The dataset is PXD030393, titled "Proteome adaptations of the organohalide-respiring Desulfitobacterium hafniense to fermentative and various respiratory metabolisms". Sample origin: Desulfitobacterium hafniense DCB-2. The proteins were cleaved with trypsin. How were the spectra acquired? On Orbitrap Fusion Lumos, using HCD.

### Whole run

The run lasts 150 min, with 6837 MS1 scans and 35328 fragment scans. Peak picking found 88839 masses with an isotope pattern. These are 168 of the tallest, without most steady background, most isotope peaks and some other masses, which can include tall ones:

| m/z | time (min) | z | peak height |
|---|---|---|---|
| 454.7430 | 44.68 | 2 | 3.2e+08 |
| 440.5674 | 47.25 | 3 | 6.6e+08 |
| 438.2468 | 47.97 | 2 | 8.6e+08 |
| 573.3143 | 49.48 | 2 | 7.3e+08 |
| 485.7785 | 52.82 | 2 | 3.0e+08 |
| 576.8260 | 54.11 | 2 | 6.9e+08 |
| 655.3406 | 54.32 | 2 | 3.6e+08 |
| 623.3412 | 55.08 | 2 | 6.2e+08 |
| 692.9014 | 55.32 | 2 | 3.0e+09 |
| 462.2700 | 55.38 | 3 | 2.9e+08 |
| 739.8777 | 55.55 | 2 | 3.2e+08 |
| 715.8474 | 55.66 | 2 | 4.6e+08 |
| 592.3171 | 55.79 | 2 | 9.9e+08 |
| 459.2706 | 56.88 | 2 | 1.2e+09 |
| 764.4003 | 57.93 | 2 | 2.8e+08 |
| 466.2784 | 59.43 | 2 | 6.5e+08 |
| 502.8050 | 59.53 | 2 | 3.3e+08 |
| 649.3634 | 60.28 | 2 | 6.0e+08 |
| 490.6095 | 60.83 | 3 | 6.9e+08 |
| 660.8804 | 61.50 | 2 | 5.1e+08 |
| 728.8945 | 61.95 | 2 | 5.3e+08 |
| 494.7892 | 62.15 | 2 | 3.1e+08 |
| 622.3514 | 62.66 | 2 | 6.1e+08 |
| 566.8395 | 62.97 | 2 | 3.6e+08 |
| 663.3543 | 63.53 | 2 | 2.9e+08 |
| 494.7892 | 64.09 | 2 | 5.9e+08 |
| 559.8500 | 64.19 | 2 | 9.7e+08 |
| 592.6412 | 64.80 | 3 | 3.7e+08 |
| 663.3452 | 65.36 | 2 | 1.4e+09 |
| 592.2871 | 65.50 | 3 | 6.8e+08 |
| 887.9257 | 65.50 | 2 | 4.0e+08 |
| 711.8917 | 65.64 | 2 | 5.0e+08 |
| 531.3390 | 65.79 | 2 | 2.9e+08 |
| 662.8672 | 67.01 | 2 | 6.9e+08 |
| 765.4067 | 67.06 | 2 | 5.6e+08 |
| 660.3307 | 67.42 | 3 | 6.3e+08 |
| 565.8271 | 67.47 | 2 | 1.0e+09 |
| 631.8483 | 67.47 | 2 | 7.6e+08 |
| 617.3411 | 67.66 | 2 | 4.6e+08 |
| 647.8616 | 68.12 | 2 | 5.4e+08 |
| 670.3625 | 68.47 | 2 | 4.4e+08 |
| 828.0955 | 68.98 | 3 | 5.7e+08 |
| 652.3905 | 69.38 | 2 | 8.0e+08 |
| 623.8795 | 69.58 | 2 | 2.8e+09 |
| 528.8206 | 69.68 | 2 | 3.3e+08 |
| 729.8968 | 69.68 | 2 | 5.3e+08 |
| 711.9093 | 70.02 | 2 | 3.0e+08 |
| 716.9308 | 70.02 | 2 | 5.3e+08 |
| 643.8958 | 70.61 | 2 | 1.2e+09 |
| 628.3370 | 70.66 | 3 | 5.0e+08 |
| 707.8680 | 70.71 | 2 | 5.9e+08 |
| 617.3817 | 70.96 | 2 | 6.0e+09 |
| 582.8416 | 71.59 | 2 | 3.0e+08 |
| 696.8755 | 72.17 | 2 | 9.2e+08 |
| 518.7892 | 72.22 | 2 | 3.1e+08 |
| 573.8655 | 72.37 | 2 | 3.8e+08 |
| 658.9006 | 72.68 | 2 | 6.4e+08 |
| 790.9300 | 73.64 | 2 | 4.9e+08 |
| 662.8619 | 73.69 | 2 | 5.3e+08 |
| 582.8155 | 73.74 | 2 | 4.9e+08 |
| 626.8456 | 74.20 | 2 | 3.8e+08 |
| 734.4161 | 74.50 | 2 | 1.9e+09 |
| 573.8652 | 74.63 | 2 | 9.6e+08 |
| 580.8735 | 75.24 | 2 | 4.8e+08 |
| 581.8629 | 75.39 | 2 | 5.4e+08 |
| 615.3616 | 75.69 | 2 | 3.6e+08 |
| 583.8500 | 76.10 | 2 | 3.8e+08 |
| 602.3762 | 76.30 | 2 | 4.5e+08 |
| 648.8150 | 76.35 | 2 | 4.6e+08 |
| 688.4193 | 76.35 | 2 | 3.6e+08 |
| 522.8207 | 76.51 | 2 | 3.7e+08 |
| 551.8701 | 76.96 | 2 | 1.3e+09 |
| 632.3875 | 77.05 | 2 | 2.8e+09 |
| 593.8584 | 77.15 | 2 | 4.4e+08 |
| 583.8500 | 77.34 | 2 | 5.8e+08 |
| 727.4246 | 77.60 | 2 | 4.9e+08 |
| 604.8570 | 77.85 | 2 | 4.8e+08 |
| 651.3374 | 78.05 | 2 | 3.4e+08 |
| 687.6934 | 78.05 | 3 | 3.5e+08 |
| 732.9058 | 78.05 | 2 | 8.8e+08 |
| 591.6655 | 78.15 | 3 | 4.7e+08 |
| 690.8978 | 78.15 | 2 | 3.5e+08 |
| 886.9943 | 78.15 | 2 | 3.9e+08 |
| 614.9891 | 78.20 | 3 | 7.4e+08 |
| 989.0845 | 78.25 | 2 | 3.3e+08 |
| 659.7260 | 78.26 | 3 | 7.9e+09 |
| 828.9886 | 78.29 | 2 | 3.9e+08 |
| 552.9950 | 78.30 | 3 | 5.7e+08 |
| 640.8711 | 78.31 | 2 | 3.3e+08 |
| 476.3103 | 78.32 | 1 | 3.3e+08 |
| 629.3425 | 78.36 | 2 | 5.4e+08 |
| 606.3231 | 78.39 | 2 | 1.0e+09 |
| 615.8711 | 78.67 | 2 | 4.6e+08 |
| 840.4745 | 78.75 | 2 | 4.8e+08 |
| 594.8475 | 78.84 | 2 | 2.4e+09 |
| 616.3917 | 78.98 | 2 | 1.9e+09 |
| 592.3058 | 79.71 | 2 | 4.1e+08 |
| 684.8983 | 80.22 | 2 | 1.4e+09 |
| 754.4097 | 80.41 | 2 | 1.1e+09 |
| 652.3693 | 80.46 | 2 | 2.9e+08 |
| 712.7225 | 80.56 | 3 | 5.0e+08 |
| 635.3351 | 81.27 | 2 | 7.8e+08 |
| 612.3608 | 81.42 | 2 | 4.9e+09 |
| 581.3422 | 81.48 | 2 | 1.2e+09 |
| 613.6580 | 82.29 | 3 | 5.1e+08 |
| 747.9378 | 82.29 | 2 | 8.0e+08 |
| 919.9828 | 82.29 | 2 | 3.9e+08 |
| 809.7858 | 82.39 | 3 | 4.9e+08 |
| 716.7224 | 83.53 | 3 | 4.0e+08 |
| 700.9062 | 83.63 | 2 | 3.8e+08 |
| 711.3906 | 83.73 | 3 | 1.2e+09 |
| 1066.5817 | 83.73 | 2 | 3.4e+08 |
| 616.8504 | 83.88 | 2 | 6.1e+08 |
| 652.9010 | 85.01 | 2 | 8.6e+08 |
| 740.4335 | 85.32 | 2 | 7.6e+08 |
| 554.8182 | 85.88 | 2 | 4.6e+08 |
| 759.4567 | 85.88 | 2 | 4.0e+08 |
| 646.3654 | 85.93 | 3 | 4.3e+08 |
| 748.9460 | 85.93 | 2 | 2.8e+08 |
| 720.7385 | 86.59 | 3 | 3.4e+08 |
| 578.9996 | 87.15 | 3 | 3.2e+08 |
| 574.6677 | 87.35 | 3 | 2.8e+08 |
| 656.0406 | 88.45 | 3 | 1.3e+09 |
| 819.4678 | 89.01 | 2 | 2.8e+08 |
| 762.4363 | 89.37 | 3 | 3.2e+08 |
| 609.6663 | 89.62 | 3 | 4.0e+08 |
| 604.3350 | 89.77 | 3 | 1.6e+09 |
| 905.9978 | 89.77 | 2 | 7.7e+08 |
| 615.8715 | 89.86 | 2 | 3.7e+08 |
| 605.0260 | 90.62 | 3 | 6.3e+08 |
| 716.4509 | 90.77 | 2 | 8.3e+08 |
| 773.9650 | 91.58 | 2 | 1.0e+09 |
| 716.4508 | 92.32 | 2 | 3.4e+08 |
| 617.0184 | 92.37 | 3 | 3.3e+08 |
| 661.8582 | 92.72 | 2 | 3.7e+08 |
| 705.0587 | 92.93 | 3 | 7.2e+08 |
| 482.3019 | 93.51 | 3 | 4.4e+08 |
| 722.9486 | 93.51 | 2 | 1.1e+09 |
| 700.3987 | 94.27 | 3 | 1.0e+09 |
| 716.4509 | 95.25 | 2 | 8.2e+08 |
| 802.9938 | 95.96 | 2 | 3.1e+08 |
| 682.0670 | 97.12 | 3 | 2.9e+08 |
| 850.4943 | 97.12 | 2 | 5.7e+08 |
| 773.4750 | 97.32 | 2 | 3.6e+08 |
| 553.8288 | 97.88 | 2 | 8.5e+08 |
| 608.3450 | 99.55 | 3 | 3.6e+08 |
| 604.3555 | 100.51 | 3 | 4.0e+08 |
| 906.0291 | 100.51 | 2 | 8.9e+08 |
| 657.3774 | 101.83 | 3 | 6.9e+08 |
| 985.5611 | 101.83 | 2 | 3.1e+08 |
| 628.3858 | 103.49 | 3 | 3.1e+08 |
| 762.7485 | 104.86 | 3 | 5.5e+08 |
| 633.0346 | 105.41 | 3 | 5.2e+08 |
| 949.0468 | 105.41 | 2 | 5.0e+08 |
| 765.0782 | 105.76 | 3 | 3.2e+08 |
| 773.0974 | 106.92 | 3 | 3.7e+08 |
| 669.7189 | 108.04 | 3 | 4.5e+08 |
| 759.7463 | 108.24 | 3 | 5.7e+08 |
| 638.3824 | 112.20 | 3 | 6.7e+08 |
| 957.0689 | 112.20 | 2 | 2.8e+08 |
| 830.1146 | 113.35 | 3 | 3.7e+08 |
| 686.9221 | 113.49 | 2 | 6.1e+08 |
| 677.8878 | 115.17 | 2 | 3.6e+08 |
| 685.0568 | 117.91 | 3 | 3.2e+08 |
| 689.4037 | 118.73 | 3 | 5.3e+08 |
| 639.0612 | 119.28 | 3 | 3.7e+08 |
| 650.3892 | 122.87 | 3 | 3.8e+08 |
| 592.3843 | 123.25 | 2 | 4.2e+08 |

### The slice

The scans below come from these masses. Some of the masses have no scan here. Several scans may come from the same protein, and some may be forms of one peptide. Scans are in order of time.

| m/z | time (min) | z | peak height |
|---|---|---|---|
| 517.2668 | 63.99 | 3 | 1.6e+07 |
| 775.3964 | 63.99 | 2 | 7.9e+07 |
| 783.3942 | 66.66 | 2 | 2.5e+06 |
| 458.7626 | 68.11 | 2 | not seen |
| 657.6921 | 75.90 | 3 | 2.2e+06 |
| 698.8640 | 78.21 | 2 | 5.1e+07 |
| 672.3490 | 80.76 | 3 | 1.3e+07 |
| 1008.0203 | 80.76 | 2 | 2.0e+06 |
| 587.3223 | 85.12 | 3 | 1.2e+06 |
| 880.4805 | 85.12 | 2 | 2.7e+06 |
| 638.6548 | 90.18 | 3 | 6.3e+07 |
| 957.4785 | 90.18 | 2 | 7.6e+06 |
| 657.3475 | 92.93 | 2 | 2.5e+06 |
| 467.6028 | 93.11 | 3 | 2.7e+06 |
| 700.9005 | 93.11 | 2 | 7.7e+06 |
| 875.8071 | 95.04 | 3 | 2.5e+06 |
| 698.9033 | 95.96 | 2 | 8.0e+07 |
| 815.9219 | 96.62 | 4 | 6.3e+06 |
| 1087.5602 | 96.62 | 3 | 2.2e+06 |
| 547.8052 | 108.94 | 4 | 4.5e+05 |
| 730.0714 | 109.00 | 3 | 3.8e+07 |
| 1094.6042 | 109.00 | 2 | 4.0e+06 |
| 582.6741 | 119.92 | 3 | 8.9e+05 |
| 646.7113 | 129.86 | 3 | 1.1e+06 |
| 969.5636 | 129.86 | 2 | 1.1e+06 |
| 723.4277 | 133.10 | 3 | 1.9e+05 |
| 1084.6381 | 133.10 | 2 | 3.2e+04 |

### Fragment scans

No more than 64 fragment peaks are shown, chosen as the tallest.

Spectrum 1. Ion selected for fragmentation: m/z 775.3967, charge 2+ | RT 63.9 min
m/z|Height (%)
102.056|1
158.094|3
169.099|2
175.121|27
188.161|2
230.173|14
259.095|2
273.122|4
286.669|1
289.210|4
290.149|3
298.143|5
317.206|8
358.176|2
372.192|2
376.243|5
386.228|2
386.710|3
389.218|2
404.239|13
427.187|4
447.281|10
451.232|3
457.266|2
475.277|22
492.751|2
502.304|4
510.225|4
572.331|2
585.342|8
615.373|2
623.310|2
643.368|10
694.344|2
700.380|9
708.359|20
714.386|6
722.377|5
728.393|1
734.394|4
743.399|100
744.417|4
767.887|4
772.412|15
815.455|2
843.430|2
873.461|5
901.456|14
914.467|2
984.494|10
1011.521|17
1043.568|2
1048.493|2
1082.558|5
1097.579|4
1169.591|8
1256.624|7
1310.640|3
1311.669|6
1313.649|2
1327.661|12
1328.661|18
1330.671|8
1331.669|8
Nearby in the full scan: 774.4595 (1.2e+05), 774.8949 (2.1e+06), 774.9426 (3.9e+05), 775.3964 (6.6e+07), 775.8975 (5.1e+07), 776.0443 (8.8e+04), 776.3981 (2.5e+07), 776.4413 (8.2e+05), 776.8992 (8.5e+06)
Explained peaks:
y1 +R 175.121
y2 +D 290.149
y3 +V 389.218
y4 +L 502.304
b1 +(+229.16)-S 317.206
b2 +S 404.239
b3 +A 475.277
b4 +P 572.331
b5 +A 643.368
b6 +E 772.412
b7 +E 901.456
b8 +M(+15.99) 1048.493
y1-NH3 158.094
y2-NH3 273.122
y3-NH3 372.192
y5-CH4SO 585.342
y6-CH4SO 714.386
y7-CH4SO 843.430
y8-CH4SO 914.467
y9-CH4SO 1011.521
y10-CH4SO 1082.558
y11-CH4SO 1169.591
b2-H2O 386.228
b3-H2O 457.266
b8-CH4SO 984.494
b9-CH4SO 1097.579
b11-CH4SO 1311.669
a1 289.210
a2 376.243
a3 447.281
a5 615.373
a6 744.417
a7 873.461
parent-CH4SO++ 743.399
PAE internal 298.143
PAEE internal 427.187
Imm-E 102.056
tag ion 230.173
Top hit: (+229.16)-SSAPAEEM(+15.99)LVDR (99%)

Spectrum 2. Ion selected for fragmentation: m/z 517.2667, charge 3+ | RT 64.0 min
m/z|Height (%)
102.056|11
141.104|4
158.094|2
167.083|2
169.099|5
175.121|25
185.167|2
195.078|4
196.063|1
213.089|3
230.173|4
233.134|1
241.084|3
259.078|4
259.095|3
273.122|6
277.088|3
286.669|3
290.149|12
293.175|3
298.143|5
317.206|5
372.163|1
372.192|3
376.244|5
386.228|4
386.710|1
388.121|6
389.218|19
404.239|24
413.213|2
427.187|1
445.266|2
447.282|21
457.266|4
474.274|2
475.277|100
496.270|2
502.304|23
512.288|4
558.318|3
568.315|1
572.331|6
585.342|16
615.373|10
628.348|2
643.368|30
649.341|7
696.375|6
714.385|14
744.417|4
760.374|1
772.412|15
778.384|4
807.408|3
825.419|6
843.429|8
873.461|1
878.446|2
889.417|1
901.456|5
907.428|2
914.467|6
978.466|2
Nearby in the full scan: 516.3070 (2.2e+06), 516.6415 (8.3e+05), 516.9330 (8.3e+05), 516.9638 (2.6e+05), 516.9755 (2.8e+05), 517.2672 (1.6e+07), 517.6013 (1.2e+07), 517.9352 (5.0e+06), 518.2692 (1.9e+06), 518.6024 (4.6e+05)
The same neutral mass as scan 1, in a different charge state and at about the same time. Shared peaks include scan 1's b4, b5, b6, b7, y1, y2, y3 and y4.
Explained peaks:
y1 +R 175.121
y2 +D 290.149
y3 +V 389.218
y4 +L 502.304
y5 +M(+15.99) 649.341
y6 +E 778.384
y7 +E 907.428
y8 +A 978.466
b1 +(+229.16)-S 317.206
b2 +S 404.239
b3 +A 475.277
b4 +P 572.331
b5 +A 643.368
b6 +E 772.412
b7 +E 901.456
y1-NH3 158.094
y2-NH3 273.122
y3-NH3 372.192
y5-CH4SO 585.342
y6-CH4SO 714.385
y6-H2O 760.374
y7-CH4SO 843.429
y7-H2O 889.417
y8-CH4SO 914.467
b2-H2O 386.228
b3-H2O 457.266
a2 376.244
a3 447.282
a5 615.373
a6 744.417
a7 873.461
AP-CO internal 141.104
AP internal 169.099
EE-H2O internal 241.084
EM(+15.99)-H2O internal 259.078
EE internal 259.095
EM(+15.99) internal 277.088
PAE internal 298.143
PAEE internal 427.187
Imm-E 102.056
tag ion 230.173
Top hit: (+229.16)-SSAPAEEM(+15.99)LVDR (99%)

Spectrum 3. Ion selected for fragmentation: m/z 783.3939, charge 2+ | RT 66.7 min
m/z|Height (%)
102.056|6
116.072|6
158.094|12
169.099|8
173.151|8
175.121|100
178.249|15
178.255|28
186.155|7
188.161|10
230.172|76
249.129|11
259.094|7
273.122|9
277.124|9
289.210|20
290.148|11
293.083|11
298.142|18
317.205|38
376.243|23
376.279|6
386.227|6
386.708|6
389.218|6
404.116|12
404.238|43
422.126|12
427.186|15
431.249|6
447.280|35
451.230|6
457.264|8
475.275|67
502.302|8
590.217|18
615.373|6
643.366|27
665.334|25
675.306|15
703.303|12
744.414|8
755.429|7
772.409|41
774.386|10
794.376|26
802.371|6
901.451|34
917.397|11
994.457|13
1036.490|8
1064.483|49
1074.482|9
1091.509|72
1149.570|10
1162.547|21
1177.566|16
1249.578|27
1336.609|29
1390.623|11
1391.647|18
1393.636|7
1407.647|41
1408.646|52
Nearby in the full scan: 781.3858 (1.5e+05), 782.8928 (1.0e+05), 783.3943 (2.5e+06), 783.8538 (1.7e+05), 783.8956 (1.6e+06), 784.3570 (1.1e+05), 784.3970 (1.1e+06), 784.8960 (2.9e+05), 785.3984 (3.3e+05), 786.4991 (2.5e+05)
Compared with scan 1, this peptide measures about 15.99 Da heavier. The peaks in common include scan 1's b3, b5, b6, b7, y1, y2, y3 and y4. Shifted by that mass: that scan's b8 to 1064.483.
Explained peaks:
y1 +R 175.121
y2 +D 290.148
y3 +V 389.218
y4 +L 502.302
y5 +M(+31.99) 665.334
y6 +E 794.376
y8 +AE 994.457
y9 +P 1091.509
y10 +A 1162.547
y11 +S 1249.578
b1 +(+229.16)-S 317.205
b2 +S 404.238
b3 +A 475.275
b5 +PA 643.366
b6 +E 772.409
b7 +E 901.451
b8 +M(+31.99) 1064.483
b9 +L 1177.566
y1-NH3 158.094
y2-NH3 273.122
y9-NH3 1074.482
b2-H2O 386.227
b3-H2O 457.264
a1 289.210
a2 376.243
a3 447.280
a5 615.373
a6 744.414
a8 1036.490
a9 1149.570
parent-H2O++ 774.386
AP internal 169.099
M(+31.99)L-CO internal 249.129
EE internal 259.094
M(+31.99)L internal 277.124
EM(+31.99) internal 293.083
PAE internal 298.142
EEM(+31.99)-H2O internal 404.116
EEM(+31.99) internal 422.126
PAEE internal 427.186
PAEEM(+31.99) internal 590.217
PAEEM(+31.99)L internal 703.303
Imm-E 102.056
tag ion 230.172
Top hit: (+229.16)-SSAPAEEM(+31.99)LVDR (90%)

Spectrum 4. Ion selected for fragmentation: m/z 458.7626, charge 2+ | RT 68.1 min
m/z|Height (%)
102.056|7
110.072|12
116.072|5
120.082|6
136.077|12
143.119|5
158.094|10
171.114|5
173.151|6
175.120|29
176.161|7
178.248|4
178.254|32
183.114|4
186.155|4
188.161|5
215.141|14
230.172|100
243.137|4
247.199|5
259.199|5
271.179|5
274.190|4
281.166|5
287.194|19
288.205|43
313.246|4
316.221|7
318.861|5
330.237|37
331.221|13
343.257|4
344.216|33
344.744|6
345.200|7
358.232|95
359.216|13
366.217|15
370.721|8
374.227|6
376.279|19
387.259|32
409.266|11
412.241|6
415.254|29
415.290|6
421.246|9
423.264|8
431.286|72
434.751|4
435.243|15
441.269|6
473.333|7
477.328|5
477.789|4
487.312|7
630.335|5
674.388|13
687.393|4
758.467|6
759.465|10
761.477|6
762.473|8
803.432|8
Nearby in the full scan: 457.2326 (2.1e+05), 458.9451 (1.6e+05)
Explained peaks: no ion series assigned
Top hit: no reliable match

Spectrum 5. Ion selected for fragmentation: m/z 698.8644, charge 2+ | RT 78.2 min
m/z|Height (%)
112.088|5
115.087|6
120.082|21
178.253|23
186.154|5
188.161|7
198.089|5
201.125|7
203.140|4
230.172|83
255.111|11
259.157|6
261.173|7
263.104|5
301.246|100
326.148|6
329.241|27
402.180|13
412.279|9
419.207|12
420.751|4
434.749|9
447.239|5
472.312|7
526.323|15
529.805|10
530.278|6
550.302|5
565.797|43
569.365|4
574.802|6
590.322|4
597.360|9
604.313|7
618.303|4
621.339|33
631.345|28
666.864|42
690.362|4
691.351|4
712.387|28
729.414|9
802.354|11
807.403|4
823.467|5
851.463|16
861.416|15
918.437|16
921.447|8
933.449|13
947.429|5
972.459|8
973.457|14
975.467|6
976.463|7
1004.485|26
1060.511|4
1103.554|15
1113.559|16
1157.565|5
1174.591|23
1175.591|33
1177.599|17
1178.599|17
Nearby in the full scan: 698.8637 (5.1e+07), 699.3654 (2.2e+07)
Explained peaks:
y2 +LA 203.140
y5 +RFD 621.339
y7 +AD 807.403
y8 +N 921.447
b1 +(+229.16)-V 329.241
b3 +M(+15.99)N 590.322
y5-NH3 604.313
y9-CH4SO 1004.485
b2-CH4SO 412.279
b3-CH4SO 526.323
b4-CH4SO 597.360
b5-CH4SO 712.387
a1 301.246
parent-CH4SO++ 666.864
DRF internal 419.207
Imm-R-NH3 112.088
Imm-F 120.082
tag ion 230.172
Top hit: (+229.16)-VM(+15.99)NADRFDLA (99%)

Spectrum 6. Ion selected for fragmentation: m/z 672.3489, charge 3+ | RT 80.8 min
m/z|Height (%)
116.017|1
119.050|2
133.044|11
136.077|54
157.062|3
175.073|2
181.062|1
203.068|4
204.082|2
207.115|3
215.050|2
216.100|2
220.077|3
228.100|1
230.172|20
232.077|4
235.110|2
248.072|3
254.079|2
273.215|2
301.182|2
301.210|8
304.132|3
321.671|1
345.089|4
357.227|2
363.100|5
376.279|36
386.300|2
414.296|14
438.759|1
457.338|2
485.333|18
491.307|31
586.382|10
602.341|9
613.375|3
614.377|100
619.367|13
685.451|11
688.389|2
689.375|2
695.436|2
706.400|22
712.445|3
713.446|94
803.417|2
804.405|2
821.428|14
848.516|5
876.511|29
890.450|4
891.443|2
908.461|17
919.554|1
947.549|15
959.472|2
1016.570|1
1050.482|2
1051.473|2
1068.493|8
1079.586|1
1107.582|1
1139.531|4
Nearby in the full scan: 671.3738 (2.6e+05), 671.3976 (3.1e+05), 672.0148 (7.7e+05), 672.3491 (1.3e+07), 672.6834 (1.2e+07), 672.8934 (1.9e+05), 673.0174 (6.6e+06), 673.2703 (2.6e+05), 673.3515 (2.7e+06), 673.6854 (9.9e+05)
Explained peaks:
y1 +K(+229.16) 376.279
y2 +D 491.307
y3 +Q 619.367
y4 +S 706.400
y5 +D 821.428
y6 +S 908.461
y7 +C(+57.02) 1068.493
y8 +A 1139.531
b1 +(+229.16)-A 301.210
b2 +L 414.296
b3 +A 485.333
b4 +E 614.377
b5 +V 713.446
b6 +Y 876.511
b7 +A 947.549
b8 +C(+57.02) 1107.582
y3-NH3 602.341
y3-H2O++ 301.182
y4-H2O 688.389
y4-NH3 689.375
y5-H2O 803.417
y5-NH3 804.405
y6-H2O 890.450
y6-NH3 891.443
y7-H2O 1050.482
y7-NH3 1051.473
b5-H2O 695.436
a1 273.215
a2 386.300
a3 457.338
a4 586.382
a5 685.451
a6 848.516
a7 919.554
a8 1079.586
SD-CO internal 175.073
SD internal 203.068
AC(+57.02)-CO internal 204.082
YA-CO internal 207.115
SQ internal 216.100
C(+57.02)S-CO internal 220.077
AC(+57.02) internal 232.077
YA internal 235.110
C(+57.02)S internal 248.072
C(+57.02)SD-H2O internal 345.089
C(+57.02)SD internal 363.100
Imm-C(cam) 133.044
Imm-Y 136.077
tag ion 230.172
Top hit: (+229.16)-ALAEVYAC(+57.02)SDSQDK(+229.16) (99%)

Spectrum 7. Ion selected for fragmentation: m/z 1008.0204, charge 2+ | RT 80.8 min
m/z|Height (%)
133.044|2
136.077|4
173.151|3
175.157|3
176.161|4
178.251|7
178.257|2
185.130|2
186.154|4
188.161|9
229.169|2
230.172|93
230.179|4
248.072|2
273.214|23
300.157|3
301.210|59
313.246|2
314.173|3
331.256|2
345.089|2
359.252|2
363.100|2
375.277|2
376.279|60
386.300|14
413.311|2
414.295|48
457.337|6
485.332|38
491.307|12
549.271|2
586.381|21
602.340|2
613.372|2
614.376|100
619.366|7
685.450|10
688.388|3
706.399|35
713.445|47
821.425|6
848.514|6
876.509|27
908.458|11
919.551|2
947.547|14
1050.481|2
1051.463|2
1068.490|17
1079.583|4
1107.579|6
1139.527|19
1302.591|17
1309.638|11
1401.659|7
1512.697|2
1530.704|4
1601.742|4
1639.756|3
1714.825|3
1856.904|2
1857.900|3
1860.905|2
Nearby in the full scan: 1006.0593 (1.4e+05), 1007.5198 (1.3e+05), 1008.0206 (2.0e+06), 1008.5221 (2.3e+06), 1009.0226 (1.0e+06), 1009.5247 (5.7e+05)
The same neutral mass as scan 6, at another charge and at about the same time. Recurring here: that scan's y1, y2, y3, y4, y5, y6, y7 and y8.
Explained peaks:
y1 +K(+229.16) 376.279
y2 +D 491.307
y3 +Q 619.366
y4 +S 706.399
y5 +D 821.425
y6 +S 908.458
y7 +C(+57.02) 1068.490
y8 +A 1139.527
y9 +Y 1302.591
y10 +V 1401.659
y11 +E 1530.704
y12 +A 1601.742
y13 +L 1714.825
b1 +(+229.16)-A 301.210
b2 +L 414.295
b3 +A 485.332
b4 +E 614.376
b5 +V 713.445
b6 +Y 876.509
b7 +A 947.547
b8 +C(+57.02) 1107.579
b10 +SD 1309.638
b13 +SQD 1639.756
y1-NH3 359.252
y3-NH3 602.340
y4-H2O 688.388
y7-H2O 1050.481
y7-NH3 1051.463
y11-H2O 1512.697
a1 273.214
a2 386.300
a3 457.337
a4 586.381
a5 685.450
a6 848.514
a7 919.551
a8 1079.583
LA internal 185.130
C(+57.02)S internal 248.072
AEV internal 300.157
LAE internal 314.173
C(+57.02)SD-H2O internal 345.089
C(+57.02)SD internal 363.100
Imm-C(cam) 133.044
Imm-Y 136.077
tag ion 230.172
Top hit: (+229.16)-ALAEVYAC(+57.02)SDSQDK(+229.16) (99%)

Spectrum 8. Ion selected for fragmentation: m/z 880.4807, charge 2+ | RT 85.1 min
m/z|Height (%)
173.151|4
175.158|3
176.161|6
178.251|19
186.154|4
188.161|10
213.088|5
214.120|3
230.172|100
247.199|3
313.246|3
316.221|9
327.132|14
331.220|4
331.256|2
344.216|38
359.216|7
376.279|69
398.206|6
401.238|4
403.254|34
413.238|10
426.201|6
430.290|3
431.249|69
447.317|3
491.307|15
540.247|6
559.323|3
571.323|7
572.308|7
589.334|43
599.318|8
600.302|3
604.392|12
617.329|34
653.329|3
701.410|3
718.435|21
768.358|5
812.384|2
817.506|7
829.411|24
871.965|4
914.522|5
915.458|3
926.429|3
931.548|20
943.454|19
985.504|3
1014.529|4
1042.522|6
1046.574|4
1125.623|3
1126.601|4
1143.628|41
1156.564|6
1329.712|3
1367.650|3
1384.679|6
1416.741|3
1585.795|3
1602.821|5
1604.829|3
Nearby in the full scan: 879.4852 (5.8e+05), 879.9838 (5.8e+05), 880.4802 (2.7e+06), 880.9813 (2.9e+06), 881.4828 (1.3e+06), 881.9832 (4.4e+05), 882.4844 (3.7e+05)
Explained peaks:
y1 +K(+229.16) 376.279
y2 +D 491.307
y3 +L 604.392
y4 +N 718.435
y5 +V 817.506
y6 +N 931.548
y7 +D 1046.574
y8 +P 1143.628
y9 +W 1329.712
y10 +S 1416.741
b1 +(+229.16)-N 344.216
b2 +S 431.249
b3 +W 617.329
b5 +PD 829.411
b6 +N 943.454
b7 +V 1042.522
b8 +N 1156.564
b10 +LD 1384.679
y4-NH3 701.410
y6-NH3 914.522
y8-H2O 1125.623
y8-NH3 1126.601
b2-H2O 413.238
b3-H2O 599.318
b3-NH3 600.302
b5-NH3 812.384
b6-NH3 926.429
b10-NH3 1367.650
a1 316.221
a2 403.254
a3 589.334
a6 915.458
a7 1014.529
parent-NH3++ 871.965
PD internal 213.088
NV internal 214.120
PDN internal 327.132
PDNV internal 426.201
PDNVN internal 540.247
PDNVNL internal 653.329
tag ion 230.172
Top hit: (+229.16)-NSWPDNVNLDK(+229.16) (99%)

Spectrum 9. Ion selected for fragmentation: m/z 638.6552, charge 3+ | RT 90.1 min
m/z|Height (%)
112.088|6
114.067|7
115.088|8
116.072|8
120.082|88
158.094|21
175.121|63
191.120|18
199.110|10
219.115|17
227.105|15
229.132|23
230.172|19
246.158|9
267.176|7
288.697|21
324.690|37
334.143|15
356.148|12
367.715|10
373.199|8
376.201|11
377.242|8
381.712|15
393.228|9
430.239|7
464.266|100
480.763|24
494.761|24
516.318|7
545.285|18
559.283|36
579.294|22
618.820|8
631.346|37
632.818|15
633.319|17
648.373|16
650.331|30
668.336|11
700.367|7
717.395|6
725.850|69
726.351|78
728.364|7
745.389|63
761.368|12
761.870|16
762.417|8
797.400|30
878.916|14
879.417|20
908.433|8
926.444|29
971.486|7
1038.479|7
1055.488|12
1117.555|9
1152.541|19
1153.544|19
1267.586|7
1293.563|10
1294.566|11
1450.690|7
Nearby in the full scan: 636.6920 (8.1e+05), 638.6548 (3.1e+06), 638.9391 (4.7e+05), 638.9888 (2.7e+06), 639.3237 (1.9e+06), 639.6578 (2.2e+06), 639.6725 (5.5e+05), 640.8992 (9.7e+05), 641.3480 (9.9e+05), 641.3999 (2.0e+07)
Explained peaks:
y1 +R 175.121
y2 +A 246.158
y3 +F 393.228
y4 +A 464.266
y5 +D 579.294
y6 +A 650.331
y7 +F 797.400
y8 +E 926.444
y9 +E 1055.488
y10 +P 1152.541
b1 +(+229.16)-F 377.242
b2++ +R 267.176
b3 +D 648.373
b3++ 324.690
b4 +N 762.417
b4++ 381.712
b5++ +P 430.239
b6++ +E 494.761
b7 +E 1117.555
b7++ 559.283
b8++ +F 632.818
b9++ +A 668.336
b10 +D 1450.690
b10++ 725.850
b11++ +A 761.368
y1-NH3 158.094
y2-NH3 229.132
y3-NH3 376.201
y8-H2O 908.433
b2-NH3 516.318
b3-NH3 631.346
b4-NH3 745.389
b4-NH3++ 373.199
b6-NH3 971.486
FA-CO internal 191.120
PE-CO internal 199.110
FA internal 219.115
PE internal 227.105
FAD internal 334.143
PEE internal 356.148
Imm-R-NH3 112.088
Imm-F 120.082
tag ion 230.172
b8++ isotope 633.319
b10++ isotope 726.351
b11++ isotope 761.870
y10 isotope 1153.544
Top hit: (+229.16)-FRDNPEEFADAFAR (99%)

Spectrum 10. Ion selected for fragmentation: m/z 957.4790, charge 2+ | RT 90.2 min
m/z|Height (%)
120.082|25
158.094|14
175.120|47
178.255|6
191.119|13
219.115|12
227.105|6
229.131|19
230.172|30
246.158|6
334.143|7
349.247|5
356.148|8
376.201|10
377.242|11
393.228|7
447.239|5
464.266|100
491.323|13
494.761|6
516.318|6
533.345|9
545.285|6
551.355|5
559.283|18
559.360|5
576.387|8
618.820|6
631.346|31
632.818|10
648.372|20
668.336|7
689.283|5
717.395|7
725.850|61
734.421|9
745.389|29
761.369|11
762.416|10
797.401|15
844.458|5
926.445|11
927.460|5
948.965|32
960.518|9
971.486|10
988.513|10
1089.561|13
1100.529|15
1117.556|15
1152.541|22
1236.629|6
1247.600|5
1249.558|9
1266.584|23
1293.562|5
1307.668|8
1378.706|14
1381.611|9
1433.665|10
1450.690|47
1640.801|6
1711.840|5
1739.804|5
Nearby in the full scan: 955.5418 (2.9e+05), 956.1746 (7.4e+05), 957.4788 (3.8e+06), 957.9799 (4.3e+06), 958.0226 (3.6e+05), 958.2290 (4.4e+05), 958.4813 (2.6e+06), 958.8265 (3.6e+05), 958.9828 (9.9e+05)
Same neutral mass as scan 9, at another charge and at about the same time. The peaks in common include scan 9's b11++, y1, y2, y3, y4, y7, y8 and y10.
Explained peaks:
y1 +R 175.120
y2 +A 246.158
y3 +F 393.228
y4 +A 464.266
y7 +FAD 797.401
y8 +E 926.445
y10 +PE 1152.541
y11 +N 1266.584
y12 +D 1381.611
b1 +(+229.16)-F 377.242
b2 +R 533.345
b3 +D 648.372
b4 +N 762.416
b6 +PE 988.513
b7 +E 1117.556
b7++ 559.283
b8++ +F 632.818
b9++ +A 668.336
b10 +D 1450.690
b10++ 725.850
b11++ +A 761.369
y1-NH3 158.094
y2-NH3 229.131
y3-NH3 376.201
y4-NH3 447.239
y11-NH3 1249.558
b2-NH3 516.318
b3-NH3 631.346
b4-NH3 745.389
b6-NH3 971.486
b7-NH3 1100.529
b8-NH3 1247.600
b10-NH3 1433.665
a1 349.247
a4 734.421
a6 960.518
a7 1089.561
parent-NH3++ 948.965
FA-CO internal 191.119
FA internal 219.115
PE internal 227.105
FAD internal 334.143
PEE internal 356.148
PEEFAD internal 689.283
Imm-F 120.082
tag ion 230.172
Top hit: (+229.16)-FRDNPEEFADAFAR (99%)

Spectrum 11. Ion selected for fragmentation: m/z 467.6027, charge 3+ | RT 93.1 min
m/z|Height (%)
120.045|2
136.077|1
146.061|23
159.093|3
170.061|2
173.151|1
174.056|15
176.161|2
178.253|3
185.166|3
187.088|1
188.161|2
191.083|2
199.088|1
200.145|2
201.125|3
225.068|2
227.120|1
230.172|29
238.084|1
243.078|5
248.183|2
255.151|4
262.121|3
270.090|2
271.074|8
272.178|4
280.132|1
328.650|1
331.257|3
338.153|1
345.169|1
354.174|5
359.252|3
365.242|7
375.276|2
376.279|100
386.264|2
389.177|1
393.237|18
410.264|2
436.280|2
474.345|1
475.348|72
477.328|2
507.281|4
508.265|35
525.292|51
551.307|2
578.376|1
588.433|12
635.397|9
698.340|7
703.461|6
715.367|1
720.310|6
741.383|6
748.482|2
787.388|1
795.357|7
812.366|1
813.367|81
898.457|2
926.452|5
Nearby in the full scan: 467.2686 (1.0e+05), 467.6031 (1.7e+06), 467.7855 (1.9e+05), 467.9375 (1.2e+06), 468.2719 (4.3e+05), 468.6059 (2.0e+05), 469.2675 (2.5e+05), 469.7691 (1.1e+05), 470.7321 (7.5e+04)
Explained peaks:
y1 +K(+229.16) 376.279
y2 +V 475.348
y3 +L 588.433
y4 +D 703.461
b1 +(+229.16)-Y 393.237
b2 +D 508.265
b3 +W(+3.99) 698.340
b4 +D 813.367
b5 +L 926.452
y1-NH3 359.252
b4-H2O 795.357
a1 365.242
a5 898.457
Imm-Y 136.077
Imm-W 159.093
tag ion 230.172
Top hit: (+229.16)-YDW(+3.99)DLVK(+229.16) (90%)

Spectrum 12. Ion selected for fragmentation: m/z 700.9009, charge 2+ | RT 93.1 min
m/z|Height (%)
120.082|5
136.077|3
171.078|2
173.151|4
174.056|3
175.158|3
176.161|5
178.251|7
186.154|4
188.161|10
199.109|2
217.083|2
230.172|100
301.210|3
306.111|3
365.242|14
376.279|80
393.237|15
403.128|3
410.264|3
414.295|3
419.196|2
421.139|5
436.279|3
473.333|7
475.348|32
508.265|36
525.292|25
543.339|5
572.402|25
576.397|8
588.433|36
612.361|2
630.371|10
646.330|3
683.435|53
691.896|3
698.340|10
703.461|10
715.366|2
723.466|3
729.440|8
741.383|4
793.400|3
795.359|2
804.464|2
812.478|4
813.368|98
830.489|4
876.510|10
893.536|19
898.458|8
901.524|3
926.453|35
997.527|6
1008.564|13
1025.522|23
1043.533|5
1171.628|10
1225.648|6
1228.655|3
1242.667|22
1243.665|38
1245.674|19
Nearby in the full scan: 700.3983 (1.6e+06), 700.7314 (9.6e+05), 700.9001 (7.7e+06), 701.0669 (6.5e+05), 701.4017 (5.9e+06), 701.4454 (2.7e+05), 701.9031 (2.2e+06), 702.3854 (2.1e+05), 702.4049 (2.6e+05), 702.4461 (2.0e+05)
The same neutral mass as scan 11, in a different charge state and at about the same time. Recurring here: that scan's b2, b3, b4, b5, y1, y2, y3 and y4.
Explained peaks:
y1 +K(+229.16) 376.279
y2 +V 475.348
y3 +L 588.433
y4 +D 703.461
y5 +W(+3.99) 893.536
y6 +D 1008.564
b1 +(+229.16)-Y 393.237
b2 +D 508.265
b3 +W(+3.99) 698.340
b4 +D 813.368
b5 +L 926.453
b6 +V 1025.522
y5-NH3 876.510
b4-H2O 795.359
a1 365.242
a5 898.458
a6 997.527
parent-H2O++ 691.896
DW(+3.99) internal 306.111
W(+3.99)DL internal 419.196
DW(+3.99)D internal 421.139
Imm-Y 136.077
tag ion 230.172
Top hit: (+229.16)-YDW(+3.99)DLVK(+229.16) (90%)

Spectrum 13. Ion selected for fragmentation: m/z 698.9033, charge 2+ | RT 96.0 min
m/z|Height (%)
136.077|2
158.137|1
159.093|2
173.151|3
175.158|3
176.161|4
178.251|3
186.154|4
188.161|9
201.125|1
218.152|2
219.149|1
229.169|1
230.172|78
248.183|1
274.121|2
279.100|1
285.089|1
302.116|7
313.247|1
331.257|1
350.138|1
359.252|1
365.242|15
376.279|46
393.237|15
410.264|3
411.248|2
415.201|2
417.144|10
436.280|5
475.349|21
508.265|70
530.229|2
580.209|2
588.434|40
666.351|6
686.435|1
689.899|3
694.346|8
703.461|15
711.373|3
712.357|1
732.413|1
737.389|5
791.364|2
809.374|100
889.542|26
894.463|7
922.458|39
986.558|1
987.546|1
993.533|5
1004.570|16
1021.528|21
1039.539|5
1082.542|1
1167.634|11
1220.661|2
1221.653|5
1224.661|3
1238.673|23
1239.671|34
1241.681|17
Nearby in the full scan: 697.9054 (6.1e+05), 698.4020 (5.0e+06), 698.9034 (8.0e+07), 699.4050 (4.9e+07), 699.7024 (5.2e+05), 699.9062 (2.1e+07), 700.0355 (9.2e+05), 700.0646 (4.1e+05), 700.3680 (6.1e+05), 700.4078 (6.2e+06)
Compared with scan 11, the neutral mass is about 3.99 Da lighter. Shared peaks include scan 11's b1, b2, y1, y2, y3 and y4. Moved by the same mass: scan 11's b3 to 694.346, b4 to 809.374, b5 to 922.458.
Explained peaks:
y1 +K(+229.16) 376.279
y2 +V 475.349
y3 +L 588.434
y4 +D 703.461
y5 +W 889.542
y6 +D 1004.570
b1 +(+229.16)-Y 393.237
b2 +D 508.265
b3 +W 694.346
b4 +D 809.374
b5 +L 922.458
b6 +V 1021.528
y1-NH3 359.252
y4-NH3 686.435
y6-H2O 986.558
y6-NH3 987.546
b4-H2O 791.364
a1 365.242
a3 666.351
a5 894.463
a6 993.533
parent-H2O++ 689.899
DW-CO internal 274.121
DW internal 302.116
WDL internal 415.201
DWD internal 417.144
DWDL internal 530.229
Imm-Y 136.077
Imm-W 159.093
tag ion 230.172
Top hit: (+229.16)-YDWDLVK(+229.16) (99%)

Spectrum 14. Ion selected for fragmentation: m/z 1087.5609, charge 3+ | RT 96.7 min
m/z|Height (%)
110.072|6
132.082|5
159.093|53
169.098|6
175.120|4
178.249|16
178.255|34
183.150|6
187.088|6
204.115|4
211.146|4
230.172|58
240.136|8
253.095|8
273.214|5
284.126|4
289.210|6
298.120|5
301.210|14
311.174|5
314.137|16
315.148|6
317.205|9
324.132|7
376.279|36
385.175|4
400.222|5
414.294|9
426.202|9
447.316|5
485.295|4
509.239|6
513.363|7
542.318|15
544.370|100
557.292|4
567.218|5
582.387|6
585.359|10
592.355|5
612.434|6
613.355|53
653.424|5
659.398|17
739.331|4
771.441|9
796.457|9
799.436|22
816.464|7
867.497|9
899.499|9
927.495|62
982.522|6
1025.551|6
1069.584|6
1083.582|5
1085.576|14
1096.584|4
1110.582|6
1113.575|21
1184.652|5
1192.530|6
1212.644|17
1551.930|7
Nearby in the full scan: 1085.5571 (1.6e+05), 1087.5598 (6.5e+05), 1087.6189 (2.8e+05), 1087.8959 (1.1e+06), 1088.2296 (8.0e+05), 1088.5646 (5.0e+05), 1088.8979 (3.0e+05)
Explained peaks:
y1 +K(+229.16) 376.279
y2 +A 447.316
y3 +P 544.370
y4 +D 659.398
y5 +H 796.457
y6 +A 867.497
y7 +D 982.522
y8 +Q 1110.582
b1 +(+229.16)-S 317.205
b3 +PA 485.295
b4 +G 542.318
b5 +A 613.355
b6 +W 799.436
b7 +Q 927.495
b8 +W 1113.575
b9 +V 1212.644
a1 289.210
a5 585.359
a6 771.441
a7 899.499
a8 1085.576
a9 1184.652
PA internal 169.098
PAA internal 240.136
HD internal 253.095
DPA internal 284.126
PAAA internal 311.174
PTD internal 314.137
WQ internal 315.148
DAH internal 324.132
TDPA internal 385.175
PAAAD internal 426.202
Imm-H 110.072
Imm-W 159.093
tag ion 230.172
Top hit: (+229.16)-SPAGAWQWVPTDPAAADTVQDAHDPAK(+229.16) (99%)

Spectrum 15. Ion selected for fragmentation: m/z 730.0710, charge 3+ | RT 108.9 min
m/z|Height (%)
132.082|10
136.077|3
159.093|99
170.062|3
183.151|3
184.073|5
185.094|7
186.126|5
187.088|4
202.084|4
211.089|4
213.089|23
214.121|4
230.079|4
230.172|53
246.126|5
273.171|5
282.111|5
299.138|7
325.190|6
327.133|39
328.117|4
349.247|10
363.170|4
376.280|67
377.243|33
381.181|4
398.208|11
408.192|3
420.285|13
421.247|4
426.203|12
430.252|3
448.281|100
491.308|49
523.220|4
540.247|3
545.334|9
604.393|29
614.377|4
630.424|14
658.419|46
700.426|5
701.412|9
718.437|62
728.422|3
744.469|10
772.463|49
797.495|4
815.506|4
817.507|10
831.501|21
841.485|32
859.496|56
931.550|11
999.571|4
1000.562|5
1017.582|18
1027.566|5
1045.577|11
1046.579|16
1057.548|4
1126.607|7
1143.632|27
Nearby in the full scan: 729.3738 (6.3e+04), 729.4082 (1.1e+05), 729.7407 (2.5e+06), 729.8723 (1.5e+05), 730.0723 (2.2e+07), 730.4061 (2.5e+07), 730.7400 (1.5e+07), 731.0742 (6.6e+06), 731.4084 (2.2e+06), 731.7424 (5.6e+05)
Against scan 8, this peptide measures about 428.24 Da heavier. Recurring here: scan 8's y1, y2, y3, y4, y5, y6, y7 and y8. Shifted by that mass: that scan's b1 to 772.463 (b5 here), b2 to 859.496 (b6 here), b3 to 1045.577 (b7 here).
Explained peaks:
y1 +K(+229.16) 376.280
y2 +D 491.308
y3 +L 604.393
y4 +N 718.437
y5 +V 817.507
y6 +N 931.550
y7 +D 1046.579
y8 +P 1143.632
b1 +(+229.16)-F 377.243
b2 +A 448.281
b3 +P 545.334
b4 +L 658.419
b5 +N 772.463
b6 +S 859.496
b7 +W 1045.577
y4-H2O 700.426
y4-NH3 701.412
y8-NH3 1126.607
b6-H2O 841.485
b7-H2O 1027.566
a1 349.247
a2 420.285
a4 630.424
a5 744.469
a6 831.501
a7 1017.582
NS-H2O internal 184.073
PD-CO internal 185.094
NV-CO internal 186.126
NS internal 202.084
PD internal 213.089
NV internal 214.121
DN internal 230.079
PLN internal 325.190
PDN internal 327.133
PDNV internal 426.203
PDNVN internal 540.247
Imm-W 159.093
tag ion 230.172
Top hit: (+229.16)-FAPLNSWPDNVNLDK(+229.16) (99%)

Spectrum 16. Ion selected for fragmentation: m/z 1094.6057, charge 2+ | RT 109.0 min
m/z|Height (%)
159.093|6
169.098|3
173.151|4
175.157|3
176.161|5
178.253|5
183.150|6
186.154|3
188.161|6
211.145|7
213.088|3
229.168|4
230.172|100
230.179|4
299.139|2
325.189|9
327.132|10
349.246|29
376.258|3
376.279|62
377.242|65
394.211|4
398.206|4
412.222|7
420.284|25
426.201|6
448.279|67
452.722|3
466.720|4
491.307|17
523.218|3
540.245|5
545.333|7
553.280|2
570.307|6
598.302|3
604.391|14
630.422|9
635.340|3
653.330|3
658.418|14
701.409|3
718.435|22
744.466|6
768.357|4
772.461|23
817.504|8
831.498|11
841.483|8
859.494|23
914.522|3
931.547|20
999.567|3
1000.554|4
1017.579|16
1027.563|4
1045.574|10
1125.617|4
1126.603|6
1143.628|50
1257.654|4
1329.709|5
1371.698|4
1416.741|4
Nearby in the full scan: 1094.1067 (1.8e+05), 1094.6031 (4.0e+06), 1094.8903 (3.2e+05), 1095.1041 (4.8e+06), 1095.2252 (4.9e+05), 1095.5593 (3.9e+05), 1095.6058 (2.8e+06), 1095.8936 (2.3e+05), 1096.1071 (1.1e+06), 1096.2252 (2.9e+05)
The same neutral mass as scan 15, at another charge and at about the same time. Shared peaks include scan 15's b7, y1, y2, y3, y4, y5, y6 and y8.
Explained peaks:
y1 +K(+229.16) 376.279
y2 +D 491.307
y3 +L 604.391
y4 +N 718.435
y5 +V 817.504
y6 +N 931.547
y8 +PD 1143.628
y9 +W 1329.709
y10 +S 1416.741
b1 +(+229.16)-F 377.242
b2 +A 448.279
b3 +P 545.333
b4 +L 658.418
b5 +N 772.461
b6 +S 859.494
b7 +W 1045.574
b9 +PD 1257.654
b10 +N 1371.698
y4-NH3 701.409
y6-NH3 914.522
y8-H2O 1125.617
y8-NH3 1126.603
b6-H2O 841.483
b7-H2O 1027.563
a1 349.246
a2 420.284
a4 630.422
a5 744.466
a6 831.498
a7 1017.579
AP internal 169.098
PL-CO internal 183.150
PL internal 211.145
PD internal 213.088
PLN internal 325.189
PDN internal 327.132
PLNS internal 412.222
PDNV internal 426.201
PDNVN internal 540.245
PLNSW internal 598.302
PDNVNL internal 653.330
Imm-W 159.093
tag ion 230.172
Top hit: (+229.16)-FAPLNSWPDNVNLDK(+229.16) (99%)

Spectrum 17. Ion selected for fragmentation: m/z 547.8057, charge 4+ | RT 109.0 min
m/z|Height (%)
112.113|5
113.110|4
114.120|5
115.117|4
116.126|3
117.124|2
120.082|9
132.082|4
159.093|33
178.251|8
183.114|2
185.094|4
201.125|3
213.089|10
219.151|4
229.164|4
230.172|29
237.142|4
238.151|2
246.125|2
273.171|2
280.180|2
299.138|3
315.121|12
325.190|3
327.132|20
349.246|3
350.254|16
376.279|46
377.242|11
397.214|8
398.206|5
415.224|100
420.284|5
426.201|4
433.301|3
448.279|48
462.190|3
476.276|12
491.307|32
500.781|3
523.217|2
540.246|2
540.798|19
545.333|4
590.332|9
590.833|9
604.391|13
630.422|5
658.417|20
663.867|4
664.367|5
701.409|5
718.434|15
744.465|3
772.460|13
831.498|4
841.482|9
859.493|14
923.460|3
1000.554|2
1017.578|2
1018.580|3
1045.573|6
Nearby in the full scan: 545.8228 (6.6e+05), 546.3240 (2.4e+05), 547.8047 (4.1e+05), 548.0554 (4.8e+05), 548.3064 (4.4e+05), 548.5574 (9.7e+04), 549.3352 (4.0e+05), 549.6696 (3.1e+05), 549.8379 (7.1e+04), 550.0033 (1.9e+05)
The same neutral mass as scan 15, in a different charge state and at about the same time. Recurring here: scan 15's b4, b5, b6, b7, y1, y2, y3 and y4.
Explained peaks:
y1 +K(+229.16) 376.279
y2 +D 491.307
y3 +L 604.391
y4 +N 718.434
b1 +(+229.16)-F 377.242
b2 +A 448.279
b3 +P 545.333
b4 +L 658.417
b5 +N 772.460
b6 +S 859.493
b7 +W 1045.573
y4-NH3 701.409
b6-H2O 841.482
a1 349.246
a2 420.284
a4 630.422
a5 744.465
a6 831.498
a7 1017.578
PD-CO internal 185.094
PD internal 213.089
PLN internal 325.190
PDN internal 327.132
PDNV internal 426.201
PDNVN internal 540.246
Imm-F 120.082
Imm-W 159.093
tag ion 230.172
a7 isotope 1018.580
Top hit: (+229.16)-FAPLNSWPDNVNLDK(+229.16) (99%)

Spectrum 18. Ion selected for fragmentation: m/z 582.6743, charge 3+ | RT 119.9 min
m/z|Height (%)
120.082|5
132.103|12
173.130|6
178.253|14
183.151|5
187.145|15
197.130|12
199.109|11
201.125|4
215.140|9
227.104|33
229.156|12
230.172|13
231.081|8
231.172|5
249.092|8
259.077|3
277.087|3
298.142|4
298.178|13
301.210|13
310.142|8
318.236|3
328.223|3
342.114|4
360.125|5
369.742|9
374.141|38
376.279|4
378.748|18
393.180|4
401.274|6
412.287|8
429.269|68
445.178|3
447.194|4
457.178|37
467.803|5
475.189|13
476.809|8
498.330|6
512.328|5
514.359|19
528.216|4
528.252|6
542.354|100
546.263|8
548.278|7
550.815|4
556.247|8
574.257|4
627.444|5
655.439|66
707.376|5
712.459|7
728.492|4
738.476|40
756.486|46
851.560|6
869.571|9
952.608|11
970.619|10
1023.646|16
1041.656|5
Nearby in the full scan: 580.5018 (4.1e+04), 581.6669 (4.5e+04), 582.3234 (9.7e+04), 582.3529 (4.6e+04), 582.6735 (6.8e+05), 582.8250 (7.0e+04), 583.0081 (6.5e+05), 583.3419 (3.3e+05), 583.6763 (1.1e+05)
Explained peaks:
y1 +L 132.103
y2 +V 231.172
b1 +(+229.16)-A 301.210
b2 +Q 429.269
b3 +L 542.354
b4 +L 655.439
b5 +T 756.486
b6 +L 869.571
b7 +T 970.619
b8 +A 1041.656
b5-H2O 738.476
b6-H2O 851.560
b7-H2O 952.608
b8-H2O 1023.646
a2 401.274
a3 514.359
a4 627.444
a5 728.492
TV-CO internal 173.130
LT-CO internal 187.145
LT-H2O internal 197.130
PE-CO internal 199.109
TV internal 201.125
LT internal 215.140
PE internal 227.104
M(+15.99)T-H2O internal 231.081
M(+15.99)T internal 249.092
EM(+15.99)-H2O internal 259.077
EM(+15.99) internal 277.087
APE internal 298.142
LLT internal 328.223
PEM(+15.99) internal 374.141
APEM(+15.99) internal 445.178
PEM(+15.99)T internal 475.189
PEM(+15.99)TV internal 574.257
tag ion 230.172
Top hit: (+229.16)-AQLLTLTAPEM(+15.99)TVL (80%); (+229.16)-AQLLTLTAP(+15.99)EMTVL (15%)

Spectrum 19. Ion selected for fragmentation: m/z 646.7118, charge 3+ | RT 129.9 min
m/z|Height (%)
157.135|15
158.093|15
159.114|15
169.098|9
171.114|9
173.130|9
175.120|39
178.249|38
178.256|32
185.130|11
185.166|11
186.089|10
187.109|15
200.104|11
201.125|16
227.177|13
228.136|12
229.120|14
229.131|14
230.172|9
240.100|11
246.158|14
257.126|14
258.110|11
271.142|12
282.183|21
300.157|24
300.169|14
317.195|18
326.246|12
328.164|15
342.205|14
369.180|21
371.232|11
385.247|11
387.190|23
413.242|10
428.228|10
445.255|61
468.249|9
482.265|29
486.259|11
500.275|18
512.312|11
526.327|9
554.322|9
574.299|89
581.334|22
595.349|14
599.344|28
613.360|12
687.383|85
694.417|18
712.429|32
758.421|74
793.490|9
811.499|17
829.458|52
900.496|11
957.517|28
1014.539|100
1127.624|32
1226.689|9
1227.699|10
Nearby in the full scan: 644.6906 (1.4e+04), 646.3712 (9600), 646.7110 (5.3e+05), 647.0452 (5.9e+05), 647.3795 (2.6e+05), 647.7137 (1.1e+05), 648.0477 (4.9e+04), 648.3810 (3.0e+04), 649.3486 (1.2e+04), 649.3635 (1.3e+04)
Explained peaks:
y1 +R 175.120
y2 +A 246.158
y3 +A 317.195
y4 +Q 445.255
y5 +E 574.299
y6 +I 687.383
y7 +A 758.421
y8 +A 829.458
y9 +A 900.496
y10 +G 957.517
y11 +G 1014.539
y12 +L 1127.624
y13 +V 1226.689
b2 +VS 187.109
b4 +LA 371.232
b5 +D 486.259
b6 +L 599.344
b7 +I 712.429
b8 +V 811.499
y1-NH3 158.093
y2-NH3 229.131
y3-NH3 300.169
y4-NH3 428.228
b2-H2O 169.098
b3-H2O 282.183
b5-H2O 468.249
b6-H2O 581.334
b7-H2O 694.417
b8-H2O 793.490
a2 159.114
LA-CO internal 157.135
LG internal 171.114
SL-CO internal 173.130
LA internal 185.130
GGA internal 186.089
QA internal 200.104
SL internal 201.125
LI internal 227.177
LGG internal 228.136
DL internal 229.120
EQ-H2O internal 240.100
GGAA internal 257.126
EQ internal 258.110
QAA internal 271.142
LAD internal 300.157
LIV internal 326.246
DLI internal 342.205
SLAD internal 387.190
LADL internal 413.242
y13 isotope 1227.699
Top hit: VSLADLIVLGGAAAIEQAAR (99%)

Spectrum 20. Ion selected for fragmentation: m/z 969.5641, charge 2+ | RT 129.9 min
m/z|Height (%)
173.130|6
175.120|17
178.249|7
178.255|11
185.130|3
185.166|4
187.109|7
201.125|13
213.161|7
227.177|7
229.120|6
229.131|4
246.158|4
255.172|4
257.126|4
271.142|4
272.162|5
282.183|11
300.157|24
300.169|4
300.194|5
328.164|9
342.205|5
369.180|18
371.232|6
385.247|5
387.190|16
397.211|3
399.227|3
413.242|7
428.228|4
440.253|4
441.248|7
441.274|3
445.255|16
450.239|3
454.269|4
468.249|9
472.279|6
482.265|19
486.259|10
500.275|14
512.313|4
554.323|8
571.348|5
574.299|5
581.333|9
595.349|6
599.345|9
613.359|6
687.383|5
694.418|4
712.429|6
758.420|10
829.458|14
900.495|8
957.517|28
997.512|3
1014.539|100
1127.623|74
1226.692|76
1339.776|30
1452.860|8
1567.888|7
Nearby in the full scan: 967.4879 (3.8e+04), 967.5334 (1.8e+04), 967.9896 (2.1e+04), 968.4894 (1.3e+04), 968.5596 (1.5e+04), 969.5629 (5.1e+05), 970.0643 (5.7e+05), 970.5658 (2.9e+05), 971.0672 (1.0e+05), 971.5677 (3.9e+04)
Same neutral mass as scan 19, in a different charge state and at about the same time. Recurring here: scan 19's y6, y7, y8, y9, y10, y11, y12 and y13.
Explained peaks:
y1 +R 175.120
y2 +A 246.158
y4 +QA 445.255
y5 +E 574.299
y6 +I 687.383
y7 +A 758.420
y8 +A 829.458
y9 +A 900.495
y10 +G 957.517
y11 +G 1014.539
y12 +L 1127.623
y13 +V 1226.692
y14 +I 1339.776
y15 +L 1452.860
y16 +D 1567.888
b2 +VS 187.109
b3 +L 300.194
b4 +A 371.232
b5 +D 486.259
b6 +L 599.345
b7 +I 712.429
y2-NH3 229.131
y3-NH3 300.169
y4-NH3 428.228
y11-NH3 997.512
b3-H2O 282.183
b5-H2O 468.249
b6-H2O 581.333
b7-H2O 694.418
a6 571.348
SL-CO internal 173.130
LA internal 185.130
IV-CO internal 185.166
SL internal 201.125
IV internal 213.161
LI internal 227.177
DL internal 229.120
GGAA internal 257.126
QAA internal 271.142
SLA internal 272.162
LAD internal 300.157
DLI internal 342.205
SLAD internal 387.190
LADL internal 413.242
DLIV internal 441.274
Top hit: VSLADLIVLGGAAAIEQAAR (99%)

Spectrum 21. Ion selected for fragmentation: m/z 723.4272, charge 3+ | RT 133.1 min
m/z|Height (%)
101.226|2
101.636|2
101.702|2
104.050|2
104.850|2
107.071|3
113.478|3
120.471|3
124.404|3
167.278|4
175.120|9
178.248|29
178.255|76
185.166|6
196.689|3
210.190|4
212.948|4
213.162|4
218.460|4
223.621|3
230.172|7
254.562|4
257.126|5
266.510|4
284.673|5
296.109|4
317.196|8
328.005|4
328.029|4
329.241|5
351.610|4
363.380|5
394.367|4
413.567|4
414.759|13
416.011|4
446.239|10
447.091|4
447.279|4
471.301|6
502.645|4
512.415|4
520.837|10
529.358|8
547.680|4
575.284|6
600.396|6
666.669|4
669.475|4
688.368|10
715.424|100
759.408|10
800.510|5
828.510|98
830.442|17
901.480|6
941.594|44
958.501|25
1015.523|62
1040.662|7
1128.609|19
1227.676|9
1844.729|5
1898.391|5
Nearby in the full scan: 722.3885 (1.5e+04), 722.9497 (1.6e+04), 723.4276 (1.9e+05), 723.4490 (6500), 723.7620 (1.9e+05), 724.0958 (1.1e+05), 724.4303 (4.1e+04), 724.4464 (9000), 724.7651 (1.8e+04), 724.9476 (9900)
Explained peaks:
y1 +R 175.120
y3 +AA 317.196
y4 +Q(+0.98) 446.239
y4++ 223.621
y5 +E 575.284
y6 +I 688.368
y7 +A 759.408
y8 +A 830.442
y9 +A 901.480
y10 +G 958.501
y11 +G 1015.523
y12 +L 1128.609
y13 +V 1227.676
b1 +(+229.16)-V 329.241
b3 +SL 529.358
b4 +A 600.396
b5 +D 715.424
b6 +L 828.510
b7 +I 941.594
b8 +V 1040.662
a6 800.510
IV-CO internal 185.166
IV internal 213.162
GGAA internal 257.126
tag ion 230.172
Top hit: (+229.16)-VSLADLIVLGGAAAIEQ(+0.98)AAR (99%)

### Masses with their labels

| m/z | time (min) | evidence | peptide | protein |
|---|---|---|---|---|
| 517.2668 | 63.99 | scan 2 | (+229.16)-SSAPAEEM(+15.99)LVDR | katG |
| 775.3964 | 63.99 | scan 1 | (+229.16)-SSAPAEEM(+15.99)LVDR | katG |
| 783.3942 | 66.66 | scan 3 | (+229.16)-SSAPAEEM(+31.99)LVDR | katG |
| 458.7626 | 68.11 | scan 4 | unknown | - |
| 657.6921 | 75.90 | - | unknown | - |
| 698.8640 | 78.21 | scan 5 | (+229.16)-VM(+15.99)NADRFDLA | katG |
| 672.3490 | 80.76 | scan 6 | (+229.16)-ALAEVYAC(+57.02)SDSQDK(+229.16) | katG |
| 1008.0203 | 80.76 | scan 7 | (+229.16)-ALAEVYAC(+57.02)SDSQDK(+229.16) | katG |
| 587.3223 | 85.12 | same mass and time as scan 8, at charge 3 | (+229.16)-NSWPDNVNLDK(+229.16) | katG |
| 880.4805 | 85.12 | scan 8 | (+229.16)-NSWPDNVNLDK(+229.16) | katG |
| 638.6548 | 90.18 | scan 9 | (+229.16)-FRDNPEEFADAFAR | katG |
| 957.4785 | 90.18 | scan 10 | (+229.16)-FRDNPEEFADAFAR | katG |
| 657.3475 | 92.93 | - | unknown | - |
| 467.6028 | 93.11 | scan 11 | (+229.16)-YDW(+3.99)DLVK(+229.16) | katG |
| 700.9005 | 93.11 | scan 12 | (+229.16)-YDW(+3.99)DLVK(+229.16) | katG |
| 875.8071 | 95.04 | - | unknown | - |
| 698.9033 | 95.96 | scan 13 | (+229.16)-YDWDLVK(+229.16) | katG |
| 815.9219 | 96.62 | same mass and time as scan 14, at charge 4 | (+229.16)-SPAGAWQWVPTDPAAADTVQDAHDPAK(+229.16) | katG |
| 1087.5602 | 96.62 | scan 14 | (+229.16)-SPAGAWQWVPTDPAAADTVQDAHDPAK(+229.16) | katG |
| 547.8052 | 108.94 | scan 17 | (+229.16)-FAPLNSWPDNVNLDK(+229.16) | katG |
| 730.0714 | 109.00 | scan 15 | (+229.16)-FAPLNSWPDNVNLDK(+229.16) | katG |
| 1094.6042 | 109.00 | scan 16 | (+229.16)-FAPLNSWPDNVNLDK(+229.16) | katG |
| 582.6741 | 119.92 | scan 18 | (+229.16)-AQLLTLTAPEM(+15.99)TVL (site uncertain) | katG |
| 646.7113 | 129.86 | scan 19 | VSLADLIVLGGAAAIEQAAR | katG |
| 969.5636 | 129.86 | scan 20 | VSLADLIVLGGAAAIEQAAR | katG |
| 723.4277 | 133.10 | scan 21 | (+229.16)-VSLADLIVLGGAAAIEQ(+0.98)AAR | katG |
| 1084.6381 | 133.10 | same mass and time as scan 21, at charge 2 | (+229.16)-VSLADLIVLGGAAAIEQ(+0.98)AAR | katG |

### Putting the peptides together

- Scans 1, 2, 3, 5, 6, 7, 8, 9, 10, 11, 12, 13, 14, 15, 16, 17, 18, 19, 20 and 21: 10 peptides of Catalase-peroxidase (katG, Q24YU1). These scans cover residues 117-131, 328-361, 387-400, 527-546, 591-616, 696-709 and 721-730 of its 730 residues.